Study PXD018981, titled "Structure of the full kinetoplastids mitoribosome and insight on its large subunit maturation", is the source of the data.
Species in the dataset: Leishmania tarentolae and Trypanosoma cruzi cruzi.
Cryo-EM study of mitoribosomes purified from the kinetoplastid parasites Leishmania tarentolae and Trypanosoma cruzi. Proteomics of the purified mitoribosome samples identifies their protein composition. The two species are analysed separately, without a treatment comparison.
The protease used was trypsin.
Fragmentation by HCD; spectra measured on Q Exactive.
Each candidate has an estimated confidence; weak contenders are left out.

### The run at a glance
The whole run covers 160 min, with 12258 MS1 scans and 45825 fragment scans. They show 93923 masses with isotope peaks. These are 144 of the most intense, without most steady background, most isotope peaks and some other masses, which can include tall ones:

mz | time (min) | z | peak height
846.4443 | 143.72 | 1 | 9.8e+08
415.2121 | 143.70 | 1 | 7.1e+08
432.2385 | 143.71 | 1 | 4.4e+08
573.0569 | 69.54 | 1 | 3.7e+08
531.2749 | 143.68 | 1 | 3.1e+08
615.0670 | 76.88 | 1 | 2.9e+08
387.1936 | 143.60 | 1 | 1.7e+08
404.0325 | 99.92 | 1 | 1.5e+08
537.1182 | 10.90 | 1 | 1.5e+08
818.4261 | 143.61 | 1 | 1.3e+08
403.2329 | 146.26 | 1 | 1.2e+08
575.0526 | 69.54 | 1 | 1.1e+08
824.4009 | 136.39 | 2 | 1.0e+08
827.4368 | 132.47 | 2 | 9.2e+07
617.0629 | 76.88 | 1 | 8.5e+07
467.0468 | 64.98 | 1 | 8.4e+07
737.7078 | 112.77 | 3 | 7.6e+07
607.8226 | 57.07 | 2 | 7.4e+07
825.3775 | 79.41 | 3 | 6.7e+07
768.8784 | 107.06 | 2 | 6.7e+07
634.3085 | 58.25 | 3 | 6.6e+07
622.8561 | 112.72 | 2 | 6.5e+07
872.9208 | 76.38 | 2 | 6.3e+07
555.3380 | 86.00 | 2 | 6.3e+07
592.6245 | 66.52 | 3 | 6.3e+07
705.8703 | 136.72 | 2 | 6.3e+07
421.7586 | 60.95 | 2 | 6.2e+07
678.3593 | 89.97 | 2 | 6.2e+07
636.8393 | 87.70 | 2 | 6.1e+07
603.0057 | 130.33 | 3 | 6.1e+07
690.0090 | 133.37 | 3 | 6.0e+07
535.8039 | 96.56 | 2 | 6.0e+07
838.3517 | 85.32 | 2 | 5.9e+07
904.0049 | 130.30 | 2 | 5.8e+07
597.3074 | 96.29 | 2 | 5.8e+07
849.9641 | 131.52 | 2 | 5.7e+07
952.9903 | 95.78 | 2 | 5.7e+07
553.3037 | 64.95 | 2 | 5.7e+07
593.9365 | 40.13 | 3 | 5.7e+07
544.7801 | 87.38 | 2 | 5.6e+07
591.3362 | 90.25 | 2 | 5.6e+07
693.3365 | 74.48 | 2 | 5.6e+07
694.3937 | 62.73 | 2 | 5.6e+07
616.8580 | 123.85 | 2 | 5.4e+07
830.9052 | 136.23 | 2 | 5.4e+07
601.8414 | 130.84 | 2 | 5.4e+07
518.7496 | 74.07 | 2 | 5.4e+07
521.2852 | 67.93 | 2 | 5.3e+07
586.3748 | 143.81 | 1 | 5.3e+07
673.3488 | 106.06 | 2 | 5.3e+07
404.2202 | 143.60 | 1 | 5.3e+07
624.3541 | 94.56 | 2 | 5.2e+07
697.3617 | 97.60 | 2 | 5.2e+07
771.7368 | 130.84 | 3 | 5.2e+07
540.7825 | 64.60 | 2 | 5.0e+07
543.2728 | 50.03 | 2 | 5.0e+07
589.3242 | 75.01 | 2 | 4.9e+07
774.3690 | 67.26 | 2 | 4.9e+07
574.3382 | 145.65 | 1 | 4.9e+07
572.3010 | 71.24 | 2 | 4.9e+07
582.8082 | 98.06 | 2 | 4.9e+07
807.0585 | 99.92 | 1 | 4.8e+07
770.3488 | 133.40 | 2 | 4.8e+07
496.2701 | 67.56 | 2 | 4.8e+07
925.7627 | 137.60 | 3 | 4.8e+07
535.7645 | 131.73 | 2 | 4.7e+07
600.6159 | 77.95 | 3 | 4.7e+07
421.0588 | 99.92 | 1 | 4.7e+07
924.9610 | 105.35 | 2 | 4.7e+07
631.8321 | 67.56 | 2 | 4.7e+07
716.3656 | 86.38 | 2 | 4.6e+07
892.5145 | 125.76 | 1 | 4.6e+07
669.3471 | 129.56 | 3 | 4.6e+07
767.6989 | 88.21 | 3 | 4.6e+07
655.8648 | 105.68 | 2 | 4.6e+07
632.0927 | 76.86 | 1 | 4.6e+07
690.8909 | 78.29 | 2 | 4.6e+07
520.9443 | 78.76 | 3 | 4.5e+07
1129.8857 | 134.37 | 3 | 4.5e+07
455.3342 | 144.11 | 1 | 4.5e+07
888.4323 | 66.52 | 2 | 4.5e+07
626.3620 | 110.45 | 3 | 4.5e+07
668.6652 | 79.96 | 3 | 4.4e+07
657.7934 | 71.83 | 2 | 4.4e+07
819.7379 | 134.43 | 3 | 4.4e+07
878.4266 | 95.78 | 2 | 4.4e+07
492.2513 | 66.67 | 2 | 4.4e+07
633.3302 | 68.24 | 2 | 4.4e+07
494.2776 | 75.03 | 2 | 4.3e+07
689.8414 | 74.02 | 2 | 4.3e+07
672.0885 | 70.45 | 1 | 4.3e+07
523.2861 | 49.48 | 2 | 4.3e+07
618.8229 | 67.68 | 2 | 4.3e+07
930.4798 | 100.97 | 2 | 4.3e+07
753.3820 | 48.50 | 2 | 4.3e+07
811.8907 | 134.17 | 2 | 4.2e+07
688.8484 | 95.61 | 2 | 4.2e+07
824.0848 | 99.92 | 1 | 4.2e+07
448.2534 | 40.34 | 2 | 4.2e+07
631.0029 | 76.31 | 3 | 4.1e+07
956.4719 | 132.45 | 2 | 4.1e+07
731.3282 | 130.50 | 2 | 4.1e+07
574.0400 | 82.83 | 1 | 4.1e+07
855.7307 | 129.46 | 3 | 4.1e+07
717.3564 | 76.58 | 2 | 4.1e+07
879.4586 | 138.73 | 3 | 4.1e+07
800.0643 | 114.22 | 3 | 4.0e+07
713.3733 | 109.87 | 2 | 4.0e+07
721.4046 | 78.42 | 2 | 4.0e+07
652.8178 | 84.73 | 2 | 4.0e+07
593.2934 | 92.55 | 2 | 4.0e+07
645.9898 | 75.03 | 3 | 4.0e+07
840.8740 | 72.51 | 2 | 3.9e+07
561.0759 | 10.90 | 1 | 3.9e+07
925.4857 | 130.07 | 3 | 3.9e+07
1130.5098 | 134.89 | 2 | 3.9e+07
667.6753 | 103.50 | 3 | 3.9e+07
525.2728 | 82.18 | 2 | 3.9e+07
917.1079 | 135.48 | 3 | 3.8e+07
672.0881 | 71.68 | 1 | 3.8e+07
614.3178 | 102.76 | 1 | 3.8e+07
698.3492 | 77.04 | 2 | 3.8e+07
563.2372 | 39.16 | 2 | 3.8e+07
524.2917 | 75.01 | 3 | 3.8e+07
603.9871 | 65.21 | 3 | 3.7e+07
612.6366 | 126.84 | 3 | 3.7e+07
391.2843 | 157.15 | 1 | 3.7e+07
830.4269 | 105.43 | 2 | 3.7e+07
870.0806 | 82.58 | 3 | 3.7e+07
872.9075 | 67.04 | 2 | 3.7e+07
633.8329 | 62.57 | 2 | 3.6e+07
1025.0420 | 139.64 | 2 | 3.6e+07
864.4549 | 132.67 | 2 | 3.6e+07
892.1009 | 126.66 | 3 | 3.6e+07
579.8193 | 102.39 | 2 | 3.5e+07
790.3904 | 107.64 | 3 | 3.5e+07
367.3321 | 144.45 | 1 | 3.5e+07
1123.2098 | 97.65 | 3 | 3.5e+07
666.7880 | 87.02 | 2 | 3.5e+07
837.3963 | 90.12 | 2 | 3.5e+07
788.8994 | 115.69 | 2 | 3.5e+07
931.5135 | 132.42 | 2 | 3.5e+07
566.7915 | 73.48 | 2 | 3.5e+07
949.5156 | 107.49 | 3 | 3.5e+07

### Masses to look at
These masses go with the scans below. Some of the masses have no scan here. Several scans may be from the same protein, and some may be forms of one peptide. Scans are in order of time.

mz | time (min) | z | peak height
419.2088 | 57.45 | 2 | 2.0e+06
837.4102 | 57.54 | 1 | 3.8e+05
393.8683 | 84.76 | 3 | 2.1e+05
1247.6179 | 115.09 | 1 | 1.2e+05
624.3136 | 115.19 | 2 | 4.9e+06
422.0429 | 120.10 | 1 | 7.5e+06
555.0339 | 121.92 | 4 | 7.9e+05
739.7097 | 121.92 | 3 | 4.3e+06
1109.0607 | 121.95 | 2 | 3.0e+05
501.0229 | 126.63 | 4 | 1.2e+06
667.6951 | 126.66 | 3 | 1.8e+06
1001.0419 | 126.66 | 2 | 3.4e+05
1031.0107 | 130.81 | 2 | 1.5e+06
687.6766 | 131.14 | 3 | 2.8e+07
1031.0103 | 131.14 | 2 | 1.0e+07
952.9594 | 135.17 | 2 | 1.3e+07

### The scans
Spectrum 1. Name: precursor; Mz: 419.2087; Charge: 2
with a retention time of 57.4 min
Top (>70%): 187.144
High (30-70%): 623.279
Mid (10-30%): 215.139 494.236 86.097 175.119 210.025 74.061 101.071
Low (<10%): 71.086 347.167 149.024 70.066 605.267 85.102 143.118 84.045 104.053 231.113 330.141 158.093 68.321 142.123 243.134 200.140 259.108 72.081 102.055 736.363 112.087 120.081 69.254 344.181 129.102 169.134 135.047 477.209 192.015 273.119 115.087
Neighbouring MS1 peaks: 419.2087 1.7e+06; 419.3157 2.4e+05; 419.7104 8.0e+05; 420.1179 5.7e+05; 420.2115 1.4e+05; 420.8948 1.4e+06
Peptide candidates:
- TLEFGDR (confidence 99%)
Protein: Chromosome passenger complex (CPC) protein INCENP N terminal (LtaPh_3539500, A0A640KUY9)
Peak identities: {"a1": 74.061, "immonium E-H2O": 84.045, "immonium L/I": 86.097, "immonium E": 102.055, "immonium R-NH3": 112.087, "immonium F": 120.081, "y1-NH3": 158.093, "y1": 175.119, "a2": 187.144, "b2": 215.139, "internal-LE": 243.134, "y2-NH3": 273.119, "y3-NH3": 330.141, "b3": 344.181, "y3": 347.167, "y4-NH3": 477.209, "y4": 494.236, "y5-H2O": 605.267, "y5": 623.279, "y6": 736.363}

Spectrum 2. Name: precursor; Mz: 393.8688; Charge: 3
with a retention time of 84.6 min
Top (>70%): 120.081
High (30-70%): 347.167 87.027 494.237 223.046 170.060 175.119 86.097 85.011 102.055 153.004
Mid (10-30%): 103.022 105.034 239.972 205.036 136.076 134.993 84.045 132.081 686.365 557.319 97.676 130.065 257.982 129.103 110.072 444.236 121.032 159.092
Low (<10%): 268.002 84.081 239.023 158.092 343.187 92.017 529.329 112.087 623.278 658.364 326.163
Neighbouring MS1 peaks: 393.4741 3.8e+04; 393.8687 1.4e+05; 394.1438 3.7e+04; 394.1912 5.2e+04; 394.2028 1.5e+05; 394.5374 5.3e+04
Against scan 1, the neutral mass is about 342.18 Da heavier. Recurring here: that scan's y1, y3, y4 and y5. Shifted by that mass: scan 1's b2 to 557.319 (b4 here), b3 to 686.365 (b5 here).
Peptide candidates:
- WRTLEFGDR (confidence 99%)
Protein: Chromosome passenger complex (CPC) protein INCENP N terminal (LtaPh_3539500, A0A640KUY9)
Peak identities: {"immonium E-H2O": 84.045, "immonium L/I": 86.097, "immonium E": 102.055, "immonium R-NH3": 112.087, "immonium F": 120.081, "y1-NH3": 158.092, "immonium W": 159.092, "y1": 175.119, "b2-NH3": 326.163, "b2": 343.187, "y3": 347.167, "b3": 444.236, "y4": 494.237, "a4": 529.329, "b4": 557.319, "y5": 623.278, "a5": 658.364, "b5": 686.365}

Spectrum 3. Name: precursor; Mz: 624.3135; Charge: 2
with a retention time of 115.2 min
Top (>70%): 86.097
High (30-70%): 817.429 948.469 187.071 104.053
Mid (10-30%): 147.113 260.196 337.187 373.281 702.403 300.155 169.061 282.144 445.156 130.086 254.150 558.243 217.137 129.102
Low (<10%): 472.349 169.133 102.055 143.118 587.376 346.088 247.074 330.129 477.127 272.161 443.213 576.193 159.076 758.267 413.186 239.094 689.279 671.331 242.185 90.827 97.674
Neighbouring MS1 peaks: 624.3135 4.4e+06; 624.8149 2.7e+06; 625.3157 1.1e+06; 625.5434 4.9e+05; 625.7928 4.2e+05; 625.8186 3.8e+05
Peptide candidates:
- EGLMDDDVLLK (confidence 99%)
Protein: Chromosome passenger complex (CPC) protein INCENP N terminal (LtaPh_3539500, A0A640KUY9)
Peak identities: {"immonium L/I": 86.097, "a1": 102.055, "immonium M": 104.053, "y1-H2O": 129.102, "y1-NH3": 130.086, "y1": 147.113, "a2": 159.076, "b2-H2O": 169.061, "b2": 187.071, "y2-H2O": 242.185, "internal-MD": 247.074, "y2": 260.196, "a3": 272.161, "b3-H2O": 282.144, "b3": 300.155, "internal-DDV": 330.129, "internal-DDD": 346.088, "y3": 373.281, "b4-H2O": 413.186, "internal-DDVL": 443.213, "internal-DDDV": 445.156, "y4": 472.349, "internal-MDDD": 477.127, "y5": 587.376, "y6": 702.403, "b7-H2O": 758.267, "y7": 817.429, "y8": 948.469}

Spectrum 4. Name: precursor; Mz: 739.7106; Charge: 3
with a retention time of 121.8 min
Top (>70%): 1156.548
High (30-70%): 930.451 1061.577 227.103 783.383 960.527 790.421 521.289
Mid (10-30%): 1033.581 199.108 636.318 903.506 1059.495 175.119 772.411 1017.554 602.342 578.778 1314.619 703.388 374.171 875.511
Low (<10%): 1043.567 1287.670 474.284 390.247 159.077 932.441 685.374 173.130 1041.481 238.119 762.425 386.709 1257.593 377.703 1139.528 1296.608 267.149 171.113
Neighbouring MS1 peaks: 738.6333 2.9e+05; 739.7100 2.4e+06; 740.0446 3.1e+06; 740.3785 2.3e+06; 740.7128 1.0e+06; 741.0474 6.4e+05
Peptide candidates:
- RIGFQTSLGTPEFFDMSKR (confidence 99%)
Protein: Chromosome passenger complex (CPC) protein INCENP N terminal (LtaPh_3539500, A0A640KUY9)
Peak identities: {"internal-GT": 159.077, "internal-IG": 171.113, "y1": 175.119, "internal-TP": 199.108, "internal-PE": 227.103, "internal-PEF": 374.171, "b7-H2O++": 386.709, "y3": 390.247, "b4": 474.284, "y4": 521.289, "y9++": 578.778, "b5": 602.342, "y5": 636.318, "b6-H2O": 685.374, "b6": 703.388, "a7": 762.425, "b7-H2O": 772.411, "y6": 783.383, "b7": 790.421, "a8": 875.511, "b8": 903.506, "y7": 930.451, "b9": 960.527, "a10": 1033.581, "y8-H2O": 1041.481, "b10-H2O": 1043.567, "y8": 1059.495, "b10": 1061.577, "y9-NH3": 1139.528, "y9": 1156.548, "y10": 1257.593, "b12": 1287.670, "y11-H2O": 1296.608, "y11": 1314.619}

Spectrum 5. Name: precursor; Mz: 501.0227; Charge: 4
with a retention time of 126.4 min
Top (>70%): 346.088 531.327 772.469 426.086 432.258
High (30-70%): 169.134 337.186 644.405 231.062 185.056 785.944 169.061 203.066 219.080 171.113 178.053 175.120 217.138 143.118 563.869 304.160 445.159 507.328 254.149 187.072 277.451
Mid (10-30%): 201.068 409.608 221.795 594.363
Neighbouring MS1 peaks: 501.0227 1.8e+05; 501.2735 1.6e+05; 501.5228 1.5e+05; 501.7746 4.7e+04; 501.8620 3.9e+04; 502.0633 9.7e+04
Peptide candidates:
- EGLMDDDVLLKQIVKER (confidence 99%)
Protein: Chromosome passenger complex (CPC) protein INCENP N terminal (LtaPh_3539500, A0A640KUY9)
Peak identities: {"b2-H2O": 169.061, "y1": 175.120, "b2": 187.072, "y2": 304.160, "internal-DDD": 346.088, "y3": 432.258, "internal-DDDV": 445.159, "y8++": 507.328, "y4": 531.327, "y9++": 563.869, "y5": 644.405, "y6": 772.469, "y13++": 785.944}

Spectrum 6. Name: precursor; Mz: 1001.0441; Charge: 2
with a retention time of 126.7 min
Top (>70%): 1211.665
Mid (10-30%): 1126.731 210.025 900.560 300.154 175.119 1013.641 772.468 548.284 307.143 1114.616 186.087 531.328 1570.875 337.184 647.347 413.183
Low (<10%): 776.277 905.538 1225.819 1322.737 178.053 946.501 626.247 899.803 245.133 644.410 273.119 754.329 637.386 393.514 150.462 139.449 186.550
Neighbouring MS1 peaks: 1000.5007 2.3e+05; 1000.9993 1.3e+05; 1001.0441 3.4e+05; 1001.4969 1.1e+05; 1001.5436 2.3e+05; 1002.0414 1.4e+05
The same neutral mass as scan 5, in a different charge state and at about the same time. Recurring here: scan 5's y1, y4, y5 and y6.
Peptide candidates:
- EGLMDDDVLLKQIVKER (confidence 90%)
Protein: Chromosome passenger complex (CPC) protein INCENP N terminal (LtaPh_3539500, A0A640KUY9)
Peak identities: {"y1": 175.119, "b3": 300.154, "b4-H2O": 413.183, "y4": 531.328, "y5": 644.410, "y6": 772.468, "b7": 776.277, "y7": 900.560, "y8": 1013.641, "y9": 1126.731, "y10": 1225.819, "y13": 1570.875}
Further peaks fit a co-eluting peptide: GQSEGTTQPPAWLVQLC(cam)K (2+, m/z 1000.50): b2 186.087, b3 273.119, y2 307.143, y4 548.284, y9 1114.616, y10 1211.665

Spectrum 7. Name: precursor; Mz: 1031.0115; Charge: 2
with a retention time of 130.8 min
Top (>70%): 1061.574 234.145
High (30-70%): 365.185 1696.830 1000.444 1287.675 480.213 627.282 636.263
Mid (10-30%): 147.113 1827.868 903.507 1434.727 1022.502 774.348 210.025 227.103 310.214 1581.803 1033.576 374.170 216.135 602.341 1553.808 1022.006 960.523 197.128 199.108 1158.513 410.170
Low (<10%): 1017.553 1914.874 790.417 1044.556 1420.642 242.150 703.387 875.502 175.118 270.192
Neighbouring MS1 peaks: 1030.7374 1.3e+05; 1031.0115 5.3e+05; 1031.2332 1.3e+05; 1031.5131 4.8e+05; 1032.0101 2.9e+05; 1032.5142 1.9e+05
Compared with scan 4, this peptide measures about 156.10 Da lighter. Recurring here: scan 4's b5, b6, b7, b8, b9, b10 and b12. Shifted by that mass: scan 4's y3 to 234.145 (y2 here), y4 to 365.185 (y3 here), y5 to 480.213 (y4 here), y6 to 627.282 (y5 here), y7 to 774.348 (y6 here).
Peptide candidates:
- RIGFQTSLGTPEFFDMSK (confidence 99%)
Protein: Chromosome passenger complex (CPC) protein INCENP N terminal (LtaPh_3539500, A0A640KUY9)
Peak identities: {"y1": 147.113, "internal-TP": 199.108, "y2-H2O": 216.135, "internal-PE": 227.103, "y2": 234.145, "b2": 270.192, "y3": 365.185, "internal-PEF": 374.170, "internal-FFD": 410.170, "y4": 480.213, "b5": 602.341, "y5": 627.282, "internal-PEFFD": 636.263, "b6": 703.387, "y6": 774.348, "b7": 790.417, "b8": 903.507, "b9": 960.523, "y8": 1000.444, "prec-H2O++": 1022.006, "prec-NH3++": 1022.502, "a10": 1033.576, "b10-NH3": 1044.556, "b10": 1061.574, "y10": 1158.513, "b12": 1287.675, "b13": 1434.727, "a14": 1553.808, "b14": 1581.803, "b15": 1696.830, "b16": 1827.868}

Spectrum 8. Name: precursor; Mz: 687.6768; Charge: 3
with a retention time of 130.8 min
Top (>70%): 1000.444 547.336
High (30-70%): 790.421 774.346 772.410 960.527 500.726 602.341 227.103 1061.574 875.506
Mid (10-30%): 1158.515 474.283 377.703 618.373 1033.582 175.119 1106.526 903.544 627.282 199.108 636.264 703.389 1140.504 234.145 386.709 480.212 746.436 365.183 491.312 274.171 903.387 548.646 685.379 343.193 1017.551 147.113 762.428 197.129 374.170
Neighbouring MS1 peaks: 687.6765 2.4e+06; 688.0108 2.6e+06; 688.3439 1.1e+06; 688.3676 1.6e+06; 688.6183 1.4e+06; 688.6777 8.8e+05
Same neutral mass as scan 7, in a different charge state and at about the same time. Shared peaks include scan 7's y1, y2, y3, y4, y5, y6, y8 and y10.
Peptide candidates:
- RIGFQTSLGTPEFFDMSK (confidence 99%)
Protein: Chromosome passenger complex (CPC) protein INCENP N terminal (LtaPh_3539500, A0A640KUY9)
Peak identities: {"y1": 147.113, "internal-TP": 199.108, "internal-PE": 227.103, "y2": 234.145, "b6-H2O++": 343.193, "y3": 365.183, "internal-PEF": 374.170, "b7-H2O++": 386.709, "b4": 474.283, "y4": 480.212, "y8++": 500.726, "b5": 602.341, "y5": 627.282, "internal-PEFFD": 636.264, "b6-H2O": 685.379, "b6": 703.389, "a7": 762.428, "b7-H2O": 772.410, "y6": 774.346, "b7": 790.421, "y7": 903.387, "b9": 960.527, "y8": 1000.444, "a10": 1033.582, "b10": 1061.574, "y10-H2O": 1140.504, "y10": 1158.515}

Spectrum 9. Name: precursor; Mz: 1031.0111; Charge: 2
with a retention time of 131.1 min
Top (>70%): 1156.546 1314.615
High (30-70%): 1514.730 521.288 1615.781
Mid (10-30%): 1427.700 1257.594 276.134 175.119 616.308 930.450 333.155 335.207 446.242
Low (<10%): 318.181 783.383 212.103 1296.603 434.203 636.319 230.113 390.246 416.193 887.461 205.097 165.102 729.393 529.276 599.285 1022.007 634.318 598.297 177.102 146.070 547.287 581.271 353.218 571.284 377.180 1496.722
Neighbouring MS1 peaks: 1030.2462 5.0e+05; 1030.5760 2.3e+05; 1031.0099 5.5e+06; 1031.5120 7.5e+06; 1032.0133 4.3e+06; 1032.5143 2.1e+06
Relative to scan 4, this peptide measures about 156.10 Da lighter. Recurring here: that scan's y3, y4, y5, y6, y7, y9, y10 and y11. Moved by the same mass: scan 4's b4 to 318.181 (b3 here), b5 to 446.242 (b4 here), b6 to 547.287 (b5 here), b7 to 634.318 (b6 here).
Peptide candidates:
- IGFQTSLGTPEFFDMSKR (confidence 99%)
Protein: Chromosome passenger complex (CPC) protein INCENP N terminal (LtaPh_3539500, A0A640KUY9)
Peak identities: {"y1": 175.119, "internal-GF-CO": 177.102, "internal-GF": 205.097, "internal-QT-H2O": 212.103, "internal-QT": 230.113, "internal-FQ": 276.134, "b3": 318.181, "internal-GFQ": 333.155, "internal-FQT": 377.180, "y3": 390.246, "internal-GFQT": 434.203, "b4": 446.242, "y4": 521.288, "b5-H2O": 529.276, "b5": 547.287, "b6-H2O": 616.308, "b6": 634.318, "y5": 636.319, "b7-H2O": 729.393, "y6": 783.383, "b9-H2O": 887.461, "y7": 930.450, "prec-H2O++": 1022.007, "y9": 1156.546, "y10": 1257.594, "y11-H2O": 1296.603, "y11": 1314.615, "y12": 1427.700, "y13-H2O": 1496.722, "y13": 1514.730, "y14": 1615.781}

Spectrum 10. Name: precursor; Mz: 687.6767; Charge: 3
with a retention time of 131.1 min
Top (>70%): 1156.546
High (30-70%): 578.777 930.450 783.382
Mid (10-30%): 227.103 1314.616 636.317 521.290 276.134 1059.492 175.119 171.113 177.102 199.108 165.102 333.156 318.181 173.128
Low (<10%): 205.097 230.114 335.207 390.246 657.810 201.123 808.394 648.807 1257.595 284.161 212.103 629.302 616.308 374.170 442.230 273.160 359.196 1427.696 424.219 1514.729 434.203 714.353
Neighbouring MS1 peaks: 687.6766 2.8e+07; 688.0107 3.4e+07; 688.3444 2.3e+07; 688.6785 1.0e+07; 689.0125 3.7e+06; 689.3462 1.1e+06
Same neutral mass as scan 9, at another charge and at about the same time. The peaks in common include that scan's y5, y6, y7, y9, y10, y11, y12 and y13.
Peptide candidates:
- IGFQTSLGTPEFFDMSKR (confidence 99%)
Protein: Chromosome passenger complex (CPC) protein INCENP N terminal (LtaPh_3539500, A0A640KUY9)
Peak identities: {"b2": 171.113, "internal-SL-CO": 173.128, "y1": 175.119, "internal-GF-CO": 177.102, "internal-TP": 199.108, "internal-SL": 201.123, "internal-GF": 205.097, "internal-QT-H2O": 212.103, "internal-PE": 227.103, "internal-QT": 230.114, "internal-FQ": 276.134, "b3": 318.181, "internal-GFQ": 333.156, "internal-PEF": 374.170, "y3": 390.246, "internal-GFQT": 434.203, "y4": 521.290, "y9++": 578.777, "b6-H2O": 616.308, "y10++": 629.302, "y5": 636.317, "y11-H2O++": 648.807, "y11++": 657.810, "y12++": 714.353, "y6": 783.382, "y14++": 808.394, "y7": 930.450, "y8": 1059.492, "y9": 1156.546, "y10": 1257.595, "y11": 1314.616, "y12": 1427.696, "y13": 1514.729}

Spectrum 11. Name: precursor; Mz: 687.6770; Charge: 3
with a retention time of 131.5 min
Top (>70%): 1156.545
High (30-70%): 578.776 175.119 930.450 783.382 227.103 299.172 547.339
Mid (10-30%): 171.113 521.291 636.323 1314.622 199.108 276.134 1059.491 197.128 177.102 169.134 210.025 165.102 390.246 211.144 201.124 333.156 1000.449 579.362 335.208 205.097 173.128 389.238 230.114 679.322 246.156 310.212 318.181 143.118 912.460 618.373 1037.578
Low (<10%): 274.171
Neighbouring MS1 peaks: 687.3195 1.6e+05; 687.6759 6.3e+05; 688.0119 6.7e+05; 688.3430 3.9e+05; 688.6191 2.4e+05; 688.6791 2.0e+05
Same precursor as scan 10 and at about the same time. Shared peaks include scan 10's y3, y4, y6, y7, y8, y9, y9++ and y11.
Peptide candidates:
- IGFQTSLGTPEFFDMSKR (confidence 99%)
Protein: Chromosome passenger complex (CPC) protein INCENP N terminal (LtaPh_3539500, A0A640KUY9)
Peak identities: {"a2": 143.118, "b2": 171.113, "internal-SL-CO": 173.128, "y1": 175.119, "internal-GF-CO": 177.102, "internal-TP": 199.108, "internal-SL": 201.124, "internal-GF": 205.097, "internal-PE": 227.103, "internal-QT": 230.114, "internal-FQ": 276.134, "b3": 318.181, "internal-GFQ": 333.156, "y3": 390.246, "y4": 521.291, "y9++": 578.776, "y6": 783.382, "y7": 930.450, "y8": 1059.491, "y9": 1156.545, "y11": 1314.622}

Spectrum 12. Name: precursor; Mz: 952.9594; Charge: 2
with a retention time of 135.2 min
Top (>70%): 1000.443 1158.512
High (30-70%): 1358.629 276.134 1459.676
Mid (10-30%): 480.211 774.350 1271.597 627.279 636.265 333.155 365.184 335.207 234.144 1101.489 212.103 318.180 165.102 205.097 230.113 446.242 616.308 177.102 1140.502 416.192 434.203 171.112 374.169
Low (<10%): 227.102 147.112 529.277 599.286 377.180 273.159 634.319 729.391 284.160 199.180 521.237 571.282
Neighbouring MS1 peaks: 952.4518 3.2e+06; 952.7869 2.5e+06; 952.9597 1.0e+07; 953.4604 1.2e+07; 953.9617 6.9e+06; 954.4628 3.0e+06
Against scan 9, the neutral mass is about 156.10 Da lighter. Recurring here: that scan's b3, b4 and b6. Moved by the same mass: that scan's y3 to 234.144 (y2 here), y4 to 365.184 (y3 here), y5 to 480.211 (y4 here), y6 to 627.279 (y5 here), y7 to 774.350 (y6 here).
Peptide candidates:
- IGFQTSLGTPEFFDMSK (confidence 99%)
Protein: Chromosome passenger complex (CPC) protein INCENP N terminal (LtaPh_3539500, A0A640KUY9)
Peak identities: {"y1": 147.112, "b2": 171.112, "internal-GF-CO": 177.102, "internal-GF": 205.097, "internal-QT-H2O": 212.103, "internal-PE": 227.102, "internal-QT": 230.113, "y2": 234.144, "internal-FQ": 276.134, "b3": 318.180, "internal-GFQ": 333.155, "y3": 365.184, "internal-PEF": 374.169, "internal-FQT": 377.180, "internal-GFQT": 434.203, "b4": 446.242, "y4": 480.211, "internal-PEFF": 521.237, "b5-H2O": 529.277, "b6-H2O": 616.308, "y5": 627.279, "b6": 634.319, "internal-PEFFD": 636.265, "b7-H2O": 729.391, "y6": 774.350, "y8": 1000.443, "y9": 1101.489, "y10-H2O": 1140.502, "y10": 1158.512, "y11": 1271.597, "y12": 1358.629, "y13": 1459.676}

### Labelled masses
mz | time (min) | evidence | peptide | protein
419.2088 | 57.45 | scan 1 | TLEFGDR | Chromosome passenger complex (CPC) protein INCENP N terminal (A0A640KUY9)
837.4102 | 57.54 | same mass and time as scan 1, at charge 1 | TLEFGDR | Chromosome passenger complex (CPC) protein INCENP N terminal (A0A640KUY9)
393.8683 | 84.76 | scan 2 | WRTLEFGDR | Chromosome passenger complex (CPC) protein INCENP N terminal (A0A640KUY9)
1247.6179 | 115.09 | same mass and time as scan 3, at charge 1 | EGLMDDDVLLK | Chromosome passenger complex (CPC) protein INCENP N terminal (A0A640KUY9)
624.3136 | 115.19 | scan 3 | EGLMDDDVLLK | Chromosome passenger complex (CPC) protein INCENP N terminal (A0A640KUY9)
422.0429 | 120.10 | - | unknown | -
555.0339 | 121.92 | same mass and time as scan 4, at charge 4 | RIGFQTSLGTPEFFDMSKR | Chromosome passenger complex (CPC) protein INCENP N terminal (A0A640KUY9)
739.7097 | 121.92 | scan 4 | RIGFQTSLGTPEFFDMSKR | Chromosome passenger complex (CPC) protein INCENP N terminal (A0A640KUY9)
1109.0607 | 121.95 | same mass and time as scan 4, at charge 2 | RIGFQTSLGTPEFFDMSKR | Chromosome passenger complex (CPC) protein INCENP N terminal (A0A640KUY9)
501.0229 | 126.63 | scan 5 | EGLMDDDVLLKQIVKER | Chromosome passenger complex (CPC) protein INCENP N terminal (A0A640KUY9)
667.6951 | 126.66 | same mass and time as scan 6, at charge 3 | EGLMDDDVLLKQIVKER | Chromosome passenger complex (CPC) protein INCENP N terminal (A0A640KUY9)
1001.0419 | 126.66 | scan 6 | EGLMDDDVLLKQIVKER | Chromosome passenger complex (CPC) protein INCENP N terminal (A0A640KUY9)
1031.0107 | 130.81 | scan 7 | RIGFQTSLGTPEFFDMSK | Chromosome passenger complex (CPC) protein INCENP N terminal (A0A640KUY9)
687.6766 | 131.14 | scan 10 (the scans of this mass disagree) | IGFQTSLGTPEFFDMSKR | Chromosome passenger complex (CPC) protein INCENP N terminal (A0A640KUY9)
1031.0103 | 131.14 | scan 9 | IGFQTSLGTPEFFDMSKR | Chromosome passenger complex (CPC) protein INCENP N terminal (A0A640KUY9)
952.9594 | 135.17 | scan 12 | IGFQTSLGTPEFFDMSK | Chromosome passenger complex (CPC) protein INCENP N terminal (A0A640KUY9)

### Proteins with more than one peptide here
- Scans 1, 2, 3, 4, 5, 6, 7, 8, 9, 10, 11 and 12: 8 peptides of Chromosome passenger complex (CPC) protein INCENP N terminal (LtaPh_3539500, A0A640KUY9). These scans cover residues 141-166 and 236-254 of its 604 residues.